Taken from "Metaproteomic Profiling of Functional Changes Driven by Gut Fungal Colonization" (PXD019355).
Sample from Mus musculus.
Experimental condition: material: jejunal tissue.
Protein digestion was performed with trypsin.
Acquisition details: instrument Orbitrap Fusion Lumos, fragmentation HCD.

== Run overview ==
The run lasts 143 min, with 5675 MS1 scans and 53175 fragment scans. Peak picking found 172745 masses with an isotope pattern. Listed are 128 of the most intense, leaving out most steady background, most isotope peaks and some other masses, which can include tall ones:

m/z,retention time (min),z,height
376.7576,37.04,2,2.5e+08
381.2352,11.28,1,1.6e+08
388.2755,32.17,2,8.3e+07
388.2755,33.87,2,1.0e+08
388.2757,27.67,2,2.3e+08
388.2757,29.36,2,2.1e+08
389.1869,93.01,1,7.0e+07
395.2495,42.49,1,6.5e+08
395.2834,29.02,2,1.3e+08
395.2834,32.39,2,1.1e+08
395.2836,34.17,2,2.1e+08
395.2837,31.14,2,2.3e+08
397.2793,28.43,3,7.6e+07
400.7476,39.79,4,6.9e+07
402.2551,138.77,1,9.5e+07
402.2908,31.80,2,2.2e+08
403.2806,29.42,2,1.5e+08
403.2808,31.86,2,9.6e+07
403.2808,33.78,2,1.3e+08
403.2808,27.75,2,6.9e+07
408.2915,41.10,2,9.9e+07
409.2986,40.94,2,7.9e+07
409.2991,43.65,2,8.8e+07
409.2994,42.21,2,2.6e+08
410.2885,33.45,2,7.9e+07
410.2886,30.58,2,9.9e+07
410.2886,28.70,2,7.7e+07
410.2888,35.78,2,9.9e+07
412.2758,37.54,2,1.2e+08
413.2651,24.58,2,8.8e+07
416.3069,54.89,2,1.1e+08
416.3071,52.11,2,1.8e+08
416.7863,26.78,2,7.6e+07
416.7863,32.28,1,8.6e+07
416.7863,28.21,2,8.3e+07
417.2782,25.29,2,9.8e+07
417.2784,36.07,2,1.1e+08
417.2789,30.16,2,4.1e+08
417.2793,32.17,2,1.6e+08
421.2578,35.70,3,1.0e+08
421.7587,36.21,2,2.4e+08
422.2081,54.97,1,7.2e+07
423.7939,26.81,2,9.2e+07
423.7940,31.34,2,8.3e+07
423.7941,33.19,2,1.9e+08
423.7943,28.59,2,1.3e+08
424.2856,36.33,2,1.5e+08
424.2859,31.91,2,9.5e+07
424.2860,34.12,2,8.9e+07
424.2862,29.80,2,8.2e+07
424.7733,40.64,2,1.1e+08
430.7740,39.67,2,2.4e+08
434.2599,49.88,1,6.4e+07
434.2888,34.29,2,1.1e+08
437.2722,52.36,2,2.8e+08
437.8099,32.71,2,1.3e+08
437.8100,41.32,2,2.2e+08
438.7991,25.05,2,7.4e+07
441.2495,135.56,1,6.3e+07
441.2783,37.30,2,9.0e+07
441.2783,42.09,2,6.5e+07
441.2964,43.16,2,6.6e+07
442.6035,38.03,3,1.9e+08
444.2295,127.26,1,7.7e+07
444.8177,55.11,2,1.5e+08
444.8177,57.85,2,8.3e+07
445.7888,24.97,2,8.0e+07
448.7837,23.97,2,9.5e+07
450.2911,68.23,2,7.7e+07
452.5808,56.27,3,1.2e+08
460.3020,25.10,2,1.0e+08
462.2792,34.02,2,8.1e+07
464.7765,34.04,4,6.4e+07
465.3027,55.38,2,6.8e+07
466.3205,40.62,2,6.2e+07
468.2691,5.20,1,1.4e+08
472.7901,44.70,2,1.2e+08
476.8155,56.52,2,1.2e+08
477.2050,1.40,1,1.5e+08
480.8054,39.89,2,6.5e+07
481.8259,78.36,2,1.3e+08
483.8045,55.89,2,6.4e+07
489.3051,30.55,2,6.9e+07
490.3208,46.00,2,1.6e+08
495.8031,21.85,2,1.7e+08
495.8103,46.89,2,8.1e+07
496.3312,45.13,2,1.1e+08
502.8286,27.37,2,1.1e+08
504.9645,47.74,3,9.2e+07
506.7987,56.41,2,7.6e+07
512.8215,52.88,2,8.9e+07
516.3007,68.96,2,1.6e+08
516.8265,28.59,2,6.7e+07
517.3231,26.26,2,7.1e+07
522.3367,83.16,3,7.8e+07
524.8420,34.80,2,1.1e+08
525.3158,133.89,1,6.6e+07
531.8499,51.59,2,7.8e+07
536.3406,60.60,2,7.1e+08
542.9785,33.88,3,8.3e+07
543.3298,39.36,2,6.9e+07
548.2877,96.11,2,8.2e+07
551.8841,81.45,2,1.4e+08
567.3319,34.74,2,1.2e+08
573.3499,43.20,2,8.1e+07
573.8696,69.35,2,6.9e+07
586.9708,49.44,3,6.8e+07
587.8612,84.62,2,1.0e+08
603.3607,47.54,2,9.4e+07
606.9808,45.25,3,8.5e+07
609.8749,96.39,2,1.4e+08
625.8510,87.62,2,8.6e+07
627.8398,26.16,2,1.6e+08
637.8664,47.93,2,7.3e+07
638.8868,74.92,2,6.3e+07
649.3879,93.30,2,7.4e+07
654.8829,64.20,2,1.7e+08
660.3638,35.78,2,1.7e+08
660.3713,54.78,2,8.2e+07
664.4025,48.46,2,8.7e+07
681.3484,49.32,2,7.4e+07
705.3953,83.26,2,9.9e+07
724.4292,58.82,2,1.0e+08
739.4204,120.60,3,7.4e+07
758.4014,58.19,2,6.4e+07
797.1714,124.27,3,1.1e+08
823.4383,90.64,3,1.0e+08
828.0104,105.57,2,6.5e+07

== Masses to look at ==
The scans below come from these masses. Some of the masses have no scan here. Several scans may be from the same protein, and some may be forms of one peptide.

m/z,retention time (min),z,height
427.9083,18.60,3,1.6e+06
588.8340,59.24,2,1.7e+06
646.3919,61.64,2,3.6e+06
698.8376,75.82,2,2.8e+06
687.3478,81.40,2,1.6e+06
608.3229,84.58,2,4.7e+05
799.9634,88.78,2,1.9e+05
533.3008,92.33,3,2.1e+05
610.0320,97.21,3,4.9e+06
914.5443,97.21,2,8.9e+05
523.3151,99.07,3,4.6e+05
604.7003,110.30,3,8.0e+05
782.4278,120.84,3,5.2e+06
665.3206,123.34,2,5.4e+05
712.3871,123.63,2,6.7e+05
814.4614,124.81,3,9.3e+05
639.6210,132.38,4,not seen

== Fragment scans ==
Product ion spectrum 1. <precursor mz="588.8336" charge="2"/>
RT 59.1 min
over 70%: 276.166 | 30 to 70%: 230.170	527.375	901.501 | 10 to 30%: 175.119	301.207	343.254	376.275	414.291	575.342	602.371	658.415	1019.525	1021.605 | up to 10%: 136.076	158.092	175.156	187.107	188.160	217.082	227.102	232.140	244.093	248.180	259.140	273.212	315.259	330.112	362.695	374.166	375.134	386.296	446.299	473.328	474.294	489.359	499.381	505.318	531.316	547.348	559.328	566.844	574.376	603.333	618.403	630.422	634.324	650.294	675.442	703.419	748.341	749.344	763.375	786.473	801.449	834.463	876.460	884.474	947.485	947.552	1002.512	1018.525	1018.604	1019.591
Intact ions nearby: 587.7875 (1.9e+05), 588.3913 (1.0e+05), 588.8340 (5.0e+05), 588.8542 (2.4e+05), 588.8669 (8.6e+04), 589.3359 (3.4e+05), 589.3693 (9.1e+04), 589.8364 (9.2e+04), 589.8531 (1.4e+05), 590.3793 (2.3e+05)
Rank 1: [+229.1629]-ALLMQDTR, 0.99
From: Bifunctional 3'-phosphoadenosine 5'-phosphosulfate synthase 2 (Papss2, O88428)
Fragment ions: y1 175.119; y2 276.166; y5 650.294; y6 763.375; y7 876.460; b1 301.207; b2 414.291; b3 527.375; b4 658.415; b5 786.473; b6 901.501; y1-17 158.092; y2-17 259.140; y3-17 374.166; b6-17 884.474; a1 273.212; a2 386.296; a3 499.381; a4 630.422; int. DT 217.082; int. QD 244.093; int. MQD 375.134; whole tag 230.170

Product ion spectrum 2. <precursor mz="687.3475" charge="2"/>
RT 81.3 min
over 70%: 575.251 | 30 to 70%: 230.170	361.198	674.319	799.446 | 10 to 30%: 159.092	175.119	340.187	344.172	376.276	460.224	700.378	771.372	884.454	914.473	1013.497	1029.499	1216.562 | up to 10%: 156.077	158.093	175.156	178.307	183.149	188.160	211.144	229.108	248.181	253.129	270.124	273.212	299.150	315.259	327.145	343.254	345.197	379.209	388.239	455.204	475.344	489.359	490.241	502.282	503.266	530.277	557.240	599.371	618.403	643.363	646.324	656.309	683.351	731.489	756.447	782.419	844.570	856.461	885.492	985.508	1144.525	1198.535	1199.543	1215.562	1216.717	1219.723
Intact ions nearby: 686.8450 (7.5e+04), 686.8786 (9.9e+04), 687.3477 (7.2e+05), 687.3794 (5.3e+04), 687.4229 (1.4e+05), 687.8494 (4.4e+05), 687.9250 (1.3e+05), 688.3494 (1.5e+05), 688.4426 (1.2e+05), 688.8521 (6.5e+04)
Rank 1: [+229.1629]-DDDVPLEWR, 0.99
From: Bifunctional 3'-phosphoadenosine 5'-phosphosulfate synthase 2 (Papss2, O88428)
Fragment ions: y1 175.119; y2 361.198; y3 490.241; y5 700.378; y6 799.446; y7 914.473; y8 1029.499; b1 345.197; b2 460.224; b3 575.251; b4 674.319; b5 771.372; b6 884.454; b7 1013.497; y1-17 158.093; y2-17 344.172; y5-17 683.351; y6-17 782.419; b3-18 557.240; b4-18 656.309; a4 646.324; a6 856.461; a7 985.508; int. PL-28 183.149; int. PL 211.144; int. PLE 340.187; immonium W 159.092; whole tag 230.170

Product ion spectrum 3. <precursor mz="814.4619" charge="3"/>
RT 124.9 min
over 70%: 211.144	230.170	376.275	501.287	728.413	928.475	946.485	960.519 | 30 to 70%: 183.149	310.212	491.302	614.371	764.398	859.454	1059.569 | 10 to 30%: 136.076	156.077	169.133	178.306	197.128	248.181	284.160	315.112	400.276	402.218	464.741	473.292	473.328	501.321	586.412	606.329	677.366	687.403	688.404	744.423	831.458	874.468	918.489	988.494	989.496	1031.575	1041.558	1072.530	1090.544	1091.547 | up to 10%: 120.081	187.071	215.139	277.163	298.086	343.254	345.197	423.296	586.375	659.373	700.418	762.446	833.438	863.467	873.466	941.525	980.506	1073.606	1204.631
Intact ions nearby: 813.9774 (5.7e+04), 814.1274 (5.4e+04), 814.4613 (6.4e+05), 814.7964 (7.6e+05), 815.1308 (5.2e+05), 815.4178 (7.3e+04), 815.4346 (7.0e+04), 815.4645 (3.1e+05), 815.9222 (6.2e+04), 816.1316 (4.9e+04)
Rank 1: [+229.1629]-DGVINMSIPIVLPVSADDK[+229.1629], 0.99
From: Bifunctional 3'-phosphoadenosine 5'-phosphosulfate synthase 2 (Papss2, O88428)
Fragment ions: y1 376.275; y2 491.302; y3 606.329; y4 677.366; y5 764.398; y6 863.467; y7 960.519; y8 1073.606; b1 345.197; b2 402.218; b3 501.287; b4 614.371; b5 728.413; b6 859.454; b7 946.485; b8 1059.569; b7-18 928.475; b8-18 1041.558; a3 473.292; a4 586.375; a5 700.418; a6 831.458; a7 918.489; a8 1031.575; int. PV-28 169.133; int. IP-28 183.149; int. AD 187.071; int. PV 197.128; int. IP 211.144; int. PVS 284.160; int. PIV 310.212; int. IPIV 423.296; whole tag 230.170

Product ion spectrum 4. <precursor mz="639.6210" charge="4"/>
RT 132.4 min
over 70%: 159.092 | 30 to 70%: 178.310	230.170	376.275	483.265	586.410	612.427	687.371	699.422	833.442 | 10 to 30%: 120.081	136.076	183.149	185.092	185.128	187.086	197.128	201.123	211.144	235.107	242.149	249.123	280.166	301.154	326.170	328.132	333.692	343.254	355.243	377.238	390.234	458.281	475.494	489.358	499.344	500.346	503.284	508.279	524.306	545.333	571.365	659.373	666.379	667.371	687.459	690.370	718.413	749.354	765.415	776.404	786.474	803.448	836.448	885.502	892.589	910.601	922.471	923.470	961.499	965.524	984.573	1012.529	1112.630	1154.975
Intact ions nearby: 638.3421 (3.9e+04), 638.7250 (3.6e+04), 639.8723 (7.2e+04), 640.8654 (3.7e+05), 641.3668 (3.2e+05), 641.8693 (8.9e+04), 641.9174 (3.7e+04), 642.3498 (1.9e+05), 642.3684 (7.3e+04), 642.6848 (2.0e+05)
Rank 1: [+229.1629]-LDLQWVQILSEGWATPLK[+229.1629], 0.99
From: Bifunctional 3'-phosphoadenosine 5'-phosphosulfate synthase 2 (Papss2, O88428)
Fragment ions: y1 376.275; y2 489.358; y3 586.410; y4 687.459; b1 343.254; b2 458.281; b3 571.365; b4 699.422; b5 885.502; b6 984.573; b7 1112.630; immonium W 159.092; whole tag 230.170

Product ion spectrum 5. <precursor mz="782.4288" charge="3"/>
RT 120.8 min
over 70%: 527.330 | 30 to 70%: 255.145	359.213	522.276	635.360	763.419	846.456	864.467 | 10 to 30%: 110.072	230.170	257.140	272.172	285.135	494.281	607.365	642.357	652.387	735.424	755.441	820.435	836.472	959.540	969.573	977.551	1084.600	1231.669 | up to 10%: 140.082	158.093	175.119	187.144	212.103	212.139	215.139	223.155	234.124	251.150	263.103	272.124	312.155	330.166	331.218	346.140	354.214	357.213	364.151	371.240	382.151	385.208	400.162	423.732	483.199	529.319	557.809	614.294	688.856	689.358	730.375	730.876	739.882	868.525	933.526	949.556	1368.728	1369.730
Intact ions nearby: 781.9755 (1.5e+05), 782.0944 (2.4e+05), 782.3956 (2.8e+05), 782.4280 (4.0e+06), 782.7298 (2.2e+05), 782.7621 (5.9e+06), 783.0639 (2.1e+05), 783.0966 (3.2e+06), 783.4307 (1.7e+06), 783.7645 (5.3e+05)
Rank 1: [+229.1629]-EYLQTLHFDTLLDGVVPR, 0.99
From: Bifunctional 3'-phosphoadenosine 5'-phosphosulfate synthase 2 (Papss2, O88428)
Fragment ions: y1 175.119; y2 272.172; y3 371.240; y5 527.330; y6 642.357; y7 755.441; y8 868.525; y9 969.573; y10 1084.600; y11 1231.669; y12 1368.728; b1 359.213; b2 522.276; b3 635.360; b4 763.419; b5 864.467; b6 977.551; b7^2 557.809; b9^2 688.856; y1-17 158.093; y2-17 255.145; y3-17 354.214; b5-18 846.456; b6-18 959.540; b10-18^2 730.375; a1 331.218; a2 494.281; a3 607.365; a4 735.424; a5 836.472; a6 949.556; int. TL-28 187.144; int. TL 215.139; int. LH-28 223.155; int. LH 251.150; int. HF-28 257.140; int. FD 263.103; int. DGV 272.124; int. HF 285.135; int. DTL-18 312.155; int. DTL 330.166; int. FDT-18 346.140; int. FDT 364.151; int. LDGV 385.208; int. HFD 400.162; immonium H 110.072; whole tag 230.170; b9^2+i 689.358; b10-18^2+i 730.876; y12+i 1369.730

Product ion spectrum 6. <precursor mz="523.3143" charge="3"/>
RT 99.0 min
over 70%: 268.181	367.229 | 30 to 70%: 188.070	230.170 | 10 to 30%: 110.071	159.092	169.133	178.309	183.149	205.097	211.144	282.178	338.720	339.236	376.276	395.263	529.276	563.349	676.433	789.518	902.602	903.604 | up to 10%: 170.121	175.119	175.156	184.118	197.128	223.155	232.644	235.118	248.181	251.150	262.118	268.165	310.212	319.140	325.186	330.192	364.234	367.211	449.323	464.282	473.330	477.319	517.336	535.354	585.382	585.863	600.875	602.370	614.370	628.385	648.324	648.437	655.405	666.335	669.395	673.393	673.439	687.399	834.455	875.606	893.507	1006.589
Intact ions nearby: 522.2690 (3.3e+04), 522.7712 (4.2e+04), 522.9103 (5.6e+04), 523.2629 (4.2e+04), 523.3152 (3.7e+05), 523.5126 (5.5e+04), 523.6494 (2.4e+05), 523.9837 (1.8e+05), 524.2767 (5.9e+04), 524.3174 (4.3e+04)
Rank 1: [+229.1629]-HPVLLLHPLGGW, 0.99
From: Bifunctional 3'-phosphoadenosine 5'-phosphosulfate synthase 2 (Papss2, O88428)
Fragment ions: y1 205.097; y2 262.118; y3 319.140; y5 529.276; y6 666.335; b1 367.229; b1^2 184.118; b2 464.282; b2^2 232.644; b3 563.349; b3^2 282.178; b4 676.433; b4^2 338.720; b5 789.518; b5^2 395.263; b6 902.602; a1 339.236; a3 535.354; a4 648.437; int. PV-28 169.133; int. PL-28 183.149; int. PV 197.128; int. PL 211.144; int. LH-28 223.155; int. HP 235.118; int. LH 251.150; int. PLG 268.165; int. PVL 310.212; int. PLGG 325.186; int. LLH 364.234; int. LLLH 477.319; int. PVLLLH 673.439; immonium H 110.071; immonium W 159.092; whole tag 230.170; b6+i 903.604

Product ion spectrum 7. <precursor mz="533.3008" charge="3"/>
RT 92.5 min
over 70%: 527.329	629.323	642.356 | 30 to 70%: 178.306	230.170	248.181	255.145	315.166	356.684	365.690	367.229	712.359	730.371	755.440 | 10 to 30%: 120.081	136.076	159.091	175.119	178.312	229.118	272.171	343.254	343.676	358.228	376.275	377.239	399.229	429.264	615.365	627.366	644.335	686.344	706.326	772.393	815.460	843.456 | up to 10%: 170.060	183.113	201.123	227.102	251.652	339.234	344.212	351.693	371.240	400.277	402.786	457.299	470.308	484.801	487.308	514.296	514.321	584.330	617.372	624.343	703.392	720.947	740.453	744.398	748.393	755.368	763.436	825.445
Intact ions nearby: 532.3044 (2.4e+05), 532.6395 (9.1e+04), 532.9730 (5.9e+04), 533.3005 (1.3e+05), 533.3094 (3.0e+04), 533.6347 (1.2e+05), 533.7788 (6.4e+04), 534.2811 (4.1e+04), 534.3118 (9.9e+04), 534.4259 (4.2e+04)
Relative to scan 5, the neutral mass is about 747.38 Da lighter. Recurring here: that scan's y1, y2, y3, y5, y6 and y7. Moved by the same mass, divided by the ion's charge: that scan's b9^2 to 315.166 (b3^2 here).
Rank 1: [+229.1629]-HFDTLLDGVVPR, 0.99
From: Bifunctional 3'-phosphoadenosine 5'-phosphosulfate synthase 2 (Papss2, O88428)
Fragment ions: y1 175.119; y2 272.171; y3 371.240; y4 470.308; y5 527.329; y6 642.356; y7 755.440; b1 367.229; b2 514.296; b3 629.323; b3^2 315.166; b4 730.371; b4^2 365.690; b5 843.456; y2-17 255.145; y6-18 624.343; b4-18 712.359; b4-18^2 356.684; b5-18 825.445; b11-18^2 703.392; a1 339.234; a5 815.460; int. LD-28 201.123; int. LD 229.118; immonium F 120.081; whole tag 230.170

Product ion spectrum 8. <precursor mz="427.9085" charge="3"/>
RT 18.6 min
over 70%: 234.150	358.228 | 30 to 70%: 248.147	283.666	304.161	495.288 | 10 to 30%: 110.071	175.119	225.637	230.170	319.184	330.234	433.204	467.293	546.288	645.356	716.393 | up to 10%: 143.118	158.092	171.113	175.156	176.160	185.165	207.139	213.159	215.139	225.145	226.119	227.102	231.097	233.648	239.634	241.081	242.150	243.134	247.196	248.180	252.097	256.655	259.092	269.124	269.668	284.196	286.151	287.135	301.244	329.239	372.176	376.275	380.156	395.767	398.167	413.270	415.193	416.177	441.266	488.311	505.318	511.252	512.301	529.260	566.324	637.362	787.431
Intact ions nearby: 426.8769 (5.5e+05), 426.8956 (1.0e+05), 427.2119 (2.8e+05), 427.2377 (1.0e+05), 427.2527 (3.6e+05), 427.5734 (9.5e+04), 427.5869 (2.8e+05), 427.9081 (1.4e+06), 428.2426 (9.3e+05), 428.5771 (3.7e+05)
Rank 1: [+229.1629]-QHAAVLEER, 0.99
From: Bifunctional 3'-phosphoadenosine 5'-phosphosulfate synthase 2 (Papss2, O88428)
Fragment ions: y1 175.119; y2 304.161; y3 433.204; y4 546.288; y5 645.356; y6 716.393; y7 787.431; b1 358.228; b2 495.288; b2^2 248.147; b3 566.324; b3^2 283.666; b4 637.362; b4^2 319.184; y1-17 158.092; y2-18 286.151; y2-17 287.135; y3-18 415.193; y3-17 416.177; y4-17 529.260; b2-17^2 239.634; a1 330.234; a2 467.293; int. AV-28 143.118; int. AV 171.113; int. VL-28 185.165; int. VL 213.159; int. LE-28 215.139; int. EE-28 231.097; int. EE-18 241.081; int. AAV 242.150; int. LE 243.134; int. EE 259.092; int. AVL 284.196; int. LEE 372.176; immonium H 110.071; whole tag 230.170

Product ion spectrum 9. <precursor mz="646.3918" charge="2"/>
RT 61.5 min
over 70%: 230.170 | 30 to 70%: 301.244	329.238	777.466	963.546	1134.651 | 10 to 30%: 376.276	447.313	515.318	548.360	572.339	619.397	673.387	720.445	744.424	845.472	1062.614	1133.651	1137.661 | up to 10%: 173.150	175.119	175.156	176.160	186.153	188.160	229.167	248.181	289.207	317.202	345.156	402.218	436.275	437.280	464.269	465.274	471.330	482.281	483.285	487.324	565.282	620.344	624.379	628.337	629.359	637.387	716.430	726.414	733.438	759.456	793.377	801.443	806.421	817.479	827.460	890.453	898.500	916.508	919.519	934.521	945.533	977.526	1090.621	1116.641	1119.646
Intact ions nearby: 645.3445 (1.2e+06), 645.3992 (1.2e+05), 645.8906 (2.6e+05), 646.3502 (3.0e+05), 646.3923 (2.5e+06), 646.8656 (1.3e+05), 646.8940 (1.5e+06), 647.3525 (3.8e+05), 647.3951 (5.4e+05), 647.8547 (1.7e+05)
Rank 1: [+229.1629]-VWGTATAK[+229.1629], 0.99
From: Bifunctional 3'-phosphoadenosine 5'-phosphosulfate synthase 2 (Papss2, O88428)
Fragment ions: y1 376.276; y2 447.313; y3 548.360; y4 619.397; y5 720.445; y6 777.466; y7 963.546; y7^2 482.281; b1 329.238; b2 515.318; b3 572.339; b4 673.387; b5 744.424; b6 845.472; b7 916.508; y6-18 759.456; y7-18 945.533; b5-18 726.414; b6-18 827.460; b7-18 898.500; a1 301.244; a2 487.324; a5 716.430; a6 817.479; parent-18^2 637.387; int. WGT 345.156; whole tag 230.170

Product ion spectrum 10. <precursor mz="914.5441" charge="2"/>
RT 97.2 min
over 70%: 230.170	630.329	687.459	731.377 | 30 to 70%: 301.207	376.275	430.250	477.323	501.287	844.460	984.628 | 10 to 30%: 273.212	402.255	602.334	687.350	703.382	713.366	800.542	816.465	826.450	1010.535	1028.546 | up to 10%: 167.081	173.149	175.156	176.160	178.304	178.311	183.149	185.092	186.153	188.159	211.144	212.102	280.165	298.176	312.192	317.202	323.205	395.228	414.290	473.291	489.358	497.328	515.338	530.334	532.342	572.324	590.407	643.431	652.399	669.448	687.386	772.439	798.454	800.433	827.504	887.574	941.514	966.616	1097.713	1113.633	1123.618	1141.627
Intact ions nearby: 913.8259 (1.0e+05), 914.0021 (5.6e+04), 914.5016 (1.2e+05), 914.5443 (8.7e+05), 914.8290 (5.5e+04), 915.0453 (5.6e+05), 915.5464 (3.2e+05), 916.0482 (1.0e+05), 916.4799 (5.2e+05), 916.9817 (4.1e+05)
Rank 1: [+229.1629]-AEAETLPSLPITK[+229.1629], 0.99
From: Bifunctional 3'-phosphoadenosine 5'-phosphosulfate synthase 2 (Papss2, O88428)
Fragment ions: y1 376.275; y2 477.323; y3 590.407; y4 687.459; y5 800.542; y6 887.574; y7 984.628; y8 1097.713; b1 301.207; b2 430.250; b3 501.287; b4 630.329; b5 731.377; b6 844.460; b7 941.514; b8 1028.546; b9 1141.627; y4-18 669.448; y7-18 966.616; b5-18 713.366; b6-18 826.450; b8-18 1010.535; b9-18 1123.618; a1 273.212; a2 402.255; a3 473.291; a4 602.334; a5 703.382; a6 816.465; a9 1113.633; int. PS-18 167.081; int. LP-28 183.149; int. PS 185.092; int. LP 211.144; int. LPS-18 280.165; int. LPS 298.176; int. TLP 312.192; int. PSLP 395.228; whole tag 230.170

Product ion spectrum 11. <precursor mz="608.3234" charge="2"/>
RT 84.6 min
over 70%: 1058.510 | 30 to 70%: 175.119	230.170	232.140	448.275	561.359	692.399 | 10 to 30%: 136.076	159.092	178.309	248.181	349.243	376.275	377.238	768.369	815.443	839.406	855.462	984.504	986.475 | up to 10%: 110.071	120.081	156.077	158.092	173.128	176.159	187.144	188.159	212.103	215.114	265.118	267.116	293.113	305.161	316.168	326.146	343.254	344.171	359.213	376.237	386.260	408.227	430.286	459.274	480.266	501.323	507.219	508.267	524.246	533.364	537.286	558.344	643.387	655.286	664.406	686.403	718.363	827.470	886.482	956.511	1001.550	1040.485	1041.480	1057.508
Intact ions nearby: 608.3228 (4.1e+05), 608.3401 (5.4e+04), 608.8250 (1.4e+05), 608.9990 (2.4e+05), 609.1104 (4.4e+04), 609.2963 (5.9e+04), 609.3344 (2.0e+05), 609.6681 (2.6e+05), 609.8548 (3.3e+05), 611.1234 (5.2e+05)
Rank 1: [+229.1629]-FALMYEGR, 0.99
From: Bifunctional 3'-phosphoadenosine 5'-phosphosulfate synthase 2 (Papss2, O88428)
Fragment ions: y1 175.119; y2 232.140; y4 524.246; y5 655.286; y6 768.369; y7 839.406; b1 377.238; b2 448.275; b3 561.359; b4 692.399; b5 855.462; b6 984.504; y1-17 158.092; y2-17 215.114; y4-17 507.219; a1 349.243; a3 533.364; a4 664.406; a5 827.470; a6 956.511; int. YE-28 265.118; int. YE 293.113; int. ALM 316.168; immonium F 120.081; immonium Y 136.076; whole tag 230.170

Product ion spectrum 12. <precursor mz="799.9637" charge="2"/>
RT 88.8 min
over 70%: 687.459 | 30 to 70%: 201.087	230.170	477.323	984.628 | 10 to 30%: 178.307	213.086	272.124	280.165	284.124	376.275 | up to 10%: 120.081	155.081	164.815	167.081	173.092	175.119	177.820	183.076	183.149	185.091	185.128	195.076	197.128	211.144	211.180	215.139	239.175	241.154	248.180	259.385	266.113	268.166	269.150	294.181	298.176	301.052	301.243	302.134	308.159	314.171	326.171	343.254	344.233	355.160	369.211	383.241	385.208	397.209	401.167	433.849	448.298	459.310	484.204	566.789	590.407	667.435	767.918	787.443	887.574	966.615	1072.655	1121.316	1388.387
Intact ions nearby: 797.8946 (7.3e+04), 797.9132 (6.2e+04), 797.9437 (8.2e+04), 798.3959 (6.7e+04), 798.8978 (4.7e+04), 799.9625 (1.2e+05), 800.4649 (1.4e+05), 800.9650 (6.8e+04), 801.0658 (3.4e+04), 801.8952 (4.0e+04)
Against scan 10, this peptide measures about 229.16 Da lighter. The peaks in common include scan 10's y1, y2, y3, y4, y6 and y7. Shifted by that mass: scan 10's b2 to 201.087, b3 to 272.124, b4 to 401.167.
Rank 1: AEAETLPSLPITK[+229.1629], 0.99
From: Bifunctional 3'-phosphoadenosine 5'-phosphosulfate synthase 2 (Papss2, O88428)
Fragment ions: y1 376.275; y2 477.323; y3 590.407; y4 687.459; y6 887.574; y7 984.628; b2 201.087; b3 272.124; b4 401.167; y2-18 459.310; y7-18 966.615; b2-18 183.076; b5-18 484.204; a2 173.092; int. PS-18 167.081; int. LP-28 183.149; int. PS 185.091; int. TL-18 197.128; int. LP 211.144; int. TL 215.139; int. LPS-18 280.165; int. AET-18 284.124; int. LPS 298.176; int. AET 302.134; whole tag 230.170

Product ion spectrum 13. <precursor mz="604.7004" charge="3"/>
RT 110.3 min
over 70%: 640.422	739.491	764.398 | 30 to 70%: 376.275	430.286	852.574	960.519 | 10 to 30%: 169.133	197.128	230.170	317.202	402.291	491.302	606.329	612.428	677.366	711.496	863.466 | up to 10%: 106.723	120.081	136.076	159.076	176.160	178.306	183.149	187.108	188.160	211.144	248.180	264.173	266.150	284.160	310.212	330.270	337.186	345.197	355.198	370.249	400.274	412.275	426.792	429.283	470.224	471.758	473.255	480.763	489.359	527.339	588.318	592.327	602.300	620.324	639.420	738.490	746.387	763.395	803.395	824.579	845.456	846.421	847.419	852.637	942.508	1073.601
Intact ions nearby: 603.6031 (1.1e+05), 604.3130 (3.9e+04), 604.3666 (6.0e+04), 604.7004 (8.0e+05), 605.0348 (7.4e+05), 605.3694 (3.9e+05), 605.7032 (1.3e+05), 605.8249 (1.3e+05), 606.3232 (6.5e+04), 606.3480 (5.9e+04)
Relative to scan 3, this peptide measures about 629.28 Da lighter. The peaks in common include that scan's y1, y2, y3, y4, y5, y6, y7 and y8. Moved by the same mass: that scan's b7 to 317.202 (b1 here), b8 to 430.286 (b2 here).
Rank 1: [+229.1629]-SIPIVLPVSADDK[+229.1629], 0.99
From: Bifunctional 3'-phosphoadenosine 5'-phosphosulfate synthase 2 (Papss2, O88428)
Fragment ions: y1 376.275; y2 491.302; y3 606.329; y4 677.366; y5 764.398; y6 863.466; y7 960.519; y7^2 480.763; y8 1073.601; b1 317.202; b2 430.286; b3 527.339; b4 640.422; b5 739.491; b6 852.574; y3-18 588.318; y5-18 746.387; y6-18 845.456; y7-18 942.508; y7-18^2 471.758; b2-18 412.275; a2 402.291; a4 612.428; a5 711.496; a6 824.579; int. SA 159.076; int. PV-28 169.133; int. IP-28 183.149; int. VS 187.108; int. PV 197.128; int. IP 211.144; int. PVS-18 266.150; int. PVS 284.160; int. PIV 310.212; int. PVSA 355.198; int. PVSAD 470.224; whole tag 230.170

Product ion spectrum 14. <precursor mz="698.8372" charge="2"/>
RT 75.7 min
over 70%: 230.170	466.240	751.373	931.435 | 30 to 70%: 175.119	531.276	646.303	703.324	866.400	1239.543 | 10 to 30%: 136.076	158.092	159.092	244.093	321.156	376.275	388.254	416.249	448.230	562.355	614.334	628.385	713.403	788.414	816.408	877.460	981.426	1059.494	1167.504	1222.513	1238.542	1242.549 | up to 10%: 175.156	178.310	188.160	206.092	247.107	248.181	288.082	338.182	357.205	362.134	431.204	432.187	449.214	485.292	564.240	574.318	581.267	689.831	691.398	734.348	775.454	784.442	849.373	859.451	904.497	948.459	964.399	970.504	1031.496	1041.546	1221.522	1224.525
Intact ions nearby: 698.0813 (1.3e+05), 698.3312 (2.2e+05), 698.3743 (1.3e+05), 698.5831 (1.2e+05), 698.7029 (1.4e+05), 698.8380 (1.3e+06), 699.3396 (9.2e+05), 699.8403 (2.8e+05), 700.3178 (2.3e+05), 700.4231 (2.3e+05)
Rank 1: [+229.1629]-WDDGLDQYR, 0.99
From: Bifunctional 3'-phosphoadenosine 5'-phosphosulfate synthase 2 (Papss2, O88428)
Fragment ions: y1 175.119; y2 338.182; y3 466.240; y4 581.267; y6 751.373; y7 866.400; y8 981.426; b1 416.249; b2 531.276; b3 646.303; b4 703.324; b5 816.408; b6 931.435; b7 1059.494; y1-17 158.092; y2-17 321.156; y3-18 448.230; y3-17 449.214; y4-17 564.240; y6-17 734.348; y7-17 849.373; y8-17 964.399; a1 388.254; a5 788.414; a7 1031.496; parent-18^2 689.831; int. DQ 244.093; int. DDG 288.082; immonium Y 136.076; immonium W 159.092; whole tag 230.170

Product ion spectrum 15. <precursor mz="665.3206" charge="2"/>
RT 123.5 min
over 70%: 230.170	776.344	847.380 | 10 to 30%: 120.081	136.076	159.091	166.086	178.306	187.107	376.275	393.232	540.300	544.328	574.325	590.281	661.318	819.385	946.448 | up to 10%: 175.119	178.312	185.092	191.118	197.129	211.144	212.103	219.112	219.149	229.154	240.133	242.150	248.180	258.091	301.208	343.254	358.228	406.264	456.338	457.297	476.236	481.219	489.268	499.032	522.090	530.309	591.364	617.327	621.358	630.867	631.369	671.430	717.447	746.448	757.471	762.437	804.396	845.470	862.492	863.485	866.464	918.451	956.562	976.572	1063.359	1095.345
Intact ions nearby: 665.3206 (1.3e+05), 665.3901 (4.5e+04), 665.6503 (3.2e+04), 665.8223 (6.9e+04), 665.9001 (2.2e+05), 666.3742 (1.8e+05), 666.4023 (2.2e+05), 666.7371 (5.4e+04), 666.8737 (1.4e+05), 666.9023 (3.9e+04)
Rank 1: [+229.1629]-DMNADAVFAF, 0.99
From: Bifunctional 3'-phosphoadenosine 5'-phosphosulfate synthase 2 (Papss2, O88428) (or a close relative)
Fragment ions: y1 166.086; b2 476.236; b3 590.281; b4 661.318; b5 776.344; b6 847.380; b7 946.448; y2-18 219.112; a6 819.385; a7 918.451; immonium F 120.081; whole tag 230.170

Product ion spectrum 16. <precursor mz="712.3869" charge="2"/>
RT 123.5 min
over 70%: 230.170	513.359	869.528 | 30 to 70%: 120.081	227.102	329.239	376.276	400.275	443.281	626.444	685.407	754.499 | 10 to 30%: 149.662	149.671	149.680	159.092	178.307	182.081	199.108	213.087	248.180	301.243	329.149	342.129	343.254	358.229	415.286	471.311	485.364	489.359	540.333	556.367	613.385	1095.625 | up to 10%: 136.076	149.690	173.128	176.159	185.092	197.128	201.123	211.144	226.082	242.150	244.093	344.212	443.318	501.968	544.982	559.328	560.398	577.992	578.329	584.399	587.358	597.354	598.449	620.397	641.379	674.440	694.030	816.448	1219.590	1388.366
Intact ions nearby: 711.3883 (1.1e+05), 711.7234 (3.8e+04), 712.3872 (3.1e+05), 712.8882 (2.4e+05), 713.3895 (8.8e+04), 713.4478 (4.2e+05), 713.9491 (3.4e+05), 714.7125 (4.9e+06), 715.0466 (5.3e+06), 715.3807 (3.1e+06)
Rank 1: [+229.1629]-VALLQDPEFY, 0.99
From: Bifunctional 3'-phosphoadenosine 5'-phosphosulfate synthase 2 (Papss2, O88428)
Fragment ions: y1 182.081; y2 329.149; b1 329.239; b2 400.275; b3 513.359; b4 626.444; b5 754.499; b6 869.528; b8 1095.625; a1 301.243; a3 485.364; a4 598.449; int. DP-28 185.092; int. PE-28 199.108; int. DP 213.087; int. PE 227.102; int. LQ 242.150; int. QD 244.093; int. DPE 342.129; immonium F 120.081; immonium Y 136.076; whole tag 230.170

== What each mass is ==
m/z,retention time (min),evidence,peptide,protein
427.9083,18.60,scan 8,[+229.1629]-QHAAVLEER,Papss2
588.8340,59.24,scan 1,[+229.1629]-ALLMQDTR,Papss2
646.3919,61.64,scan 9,[+229.1629]-VWGTATAK[+229.1629],Papss2
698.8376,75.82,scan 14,[+229.1629]-WDDGLDQYR,Papss2
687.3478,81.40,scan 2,[+229.1629]-DDDVPLEWR,Papss2
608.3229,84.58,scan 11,[+229.1629]-FALMYEGR,Papss2
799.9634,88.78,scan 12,AEAETLPSLPITK[+229.1629],Papss2
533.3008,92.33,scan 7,[+229.1629]-HFDTLLDGVVPR,Papss2
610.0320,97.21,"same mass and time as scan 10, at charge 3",[+229.1629]-AEAETLPSLPITK[+229.1629],Papss2
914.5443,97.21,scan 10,[+229.1629]-AEAETLPSLPITK[+229.1629],Papss2
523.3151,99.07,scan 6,[+229.1629]-HPVLLLHPLGGW,Papss2
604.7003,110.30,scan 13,[+229.1629]-SIPIVLPVSADDK[+229.1629],Papss2
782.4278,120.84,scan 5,[+229.1629]-EYLQTLHFDTLLDGVVPR,Papss2
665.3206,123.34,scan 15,[+229.1629]-DMNADAVFAF,Papss2 (or a close relative)
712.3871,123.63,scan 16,[+229.1629]-VALLQDPEFY,Papss2
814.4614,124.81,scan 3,[+229.1629]-DGVINMSIPIVLPVSADDK[+229.1629],Papss2
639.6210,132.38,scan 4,[+229.1629]-LDLQWVQILSEGWATPLK[+229.1629],Papss2

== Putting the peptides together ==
- Scans 1, 2, 3, 4, 5, 6, 7, 8, 9, 10, 11, 12, 13, 14, 15 and 16: 15 peptides of Bifunctional 3'-phosphoadenosine 5'-phosphosulfate synthase 2 (Papss2, O88428). These scans cover residues 240-270, 277-313, 322-329, 331-340, 351-358, 385-393, 405-414, 425-432, 442-453, 456-464 and 467-475 of its 621 residues. 1 of the peptides could also come from a close relative.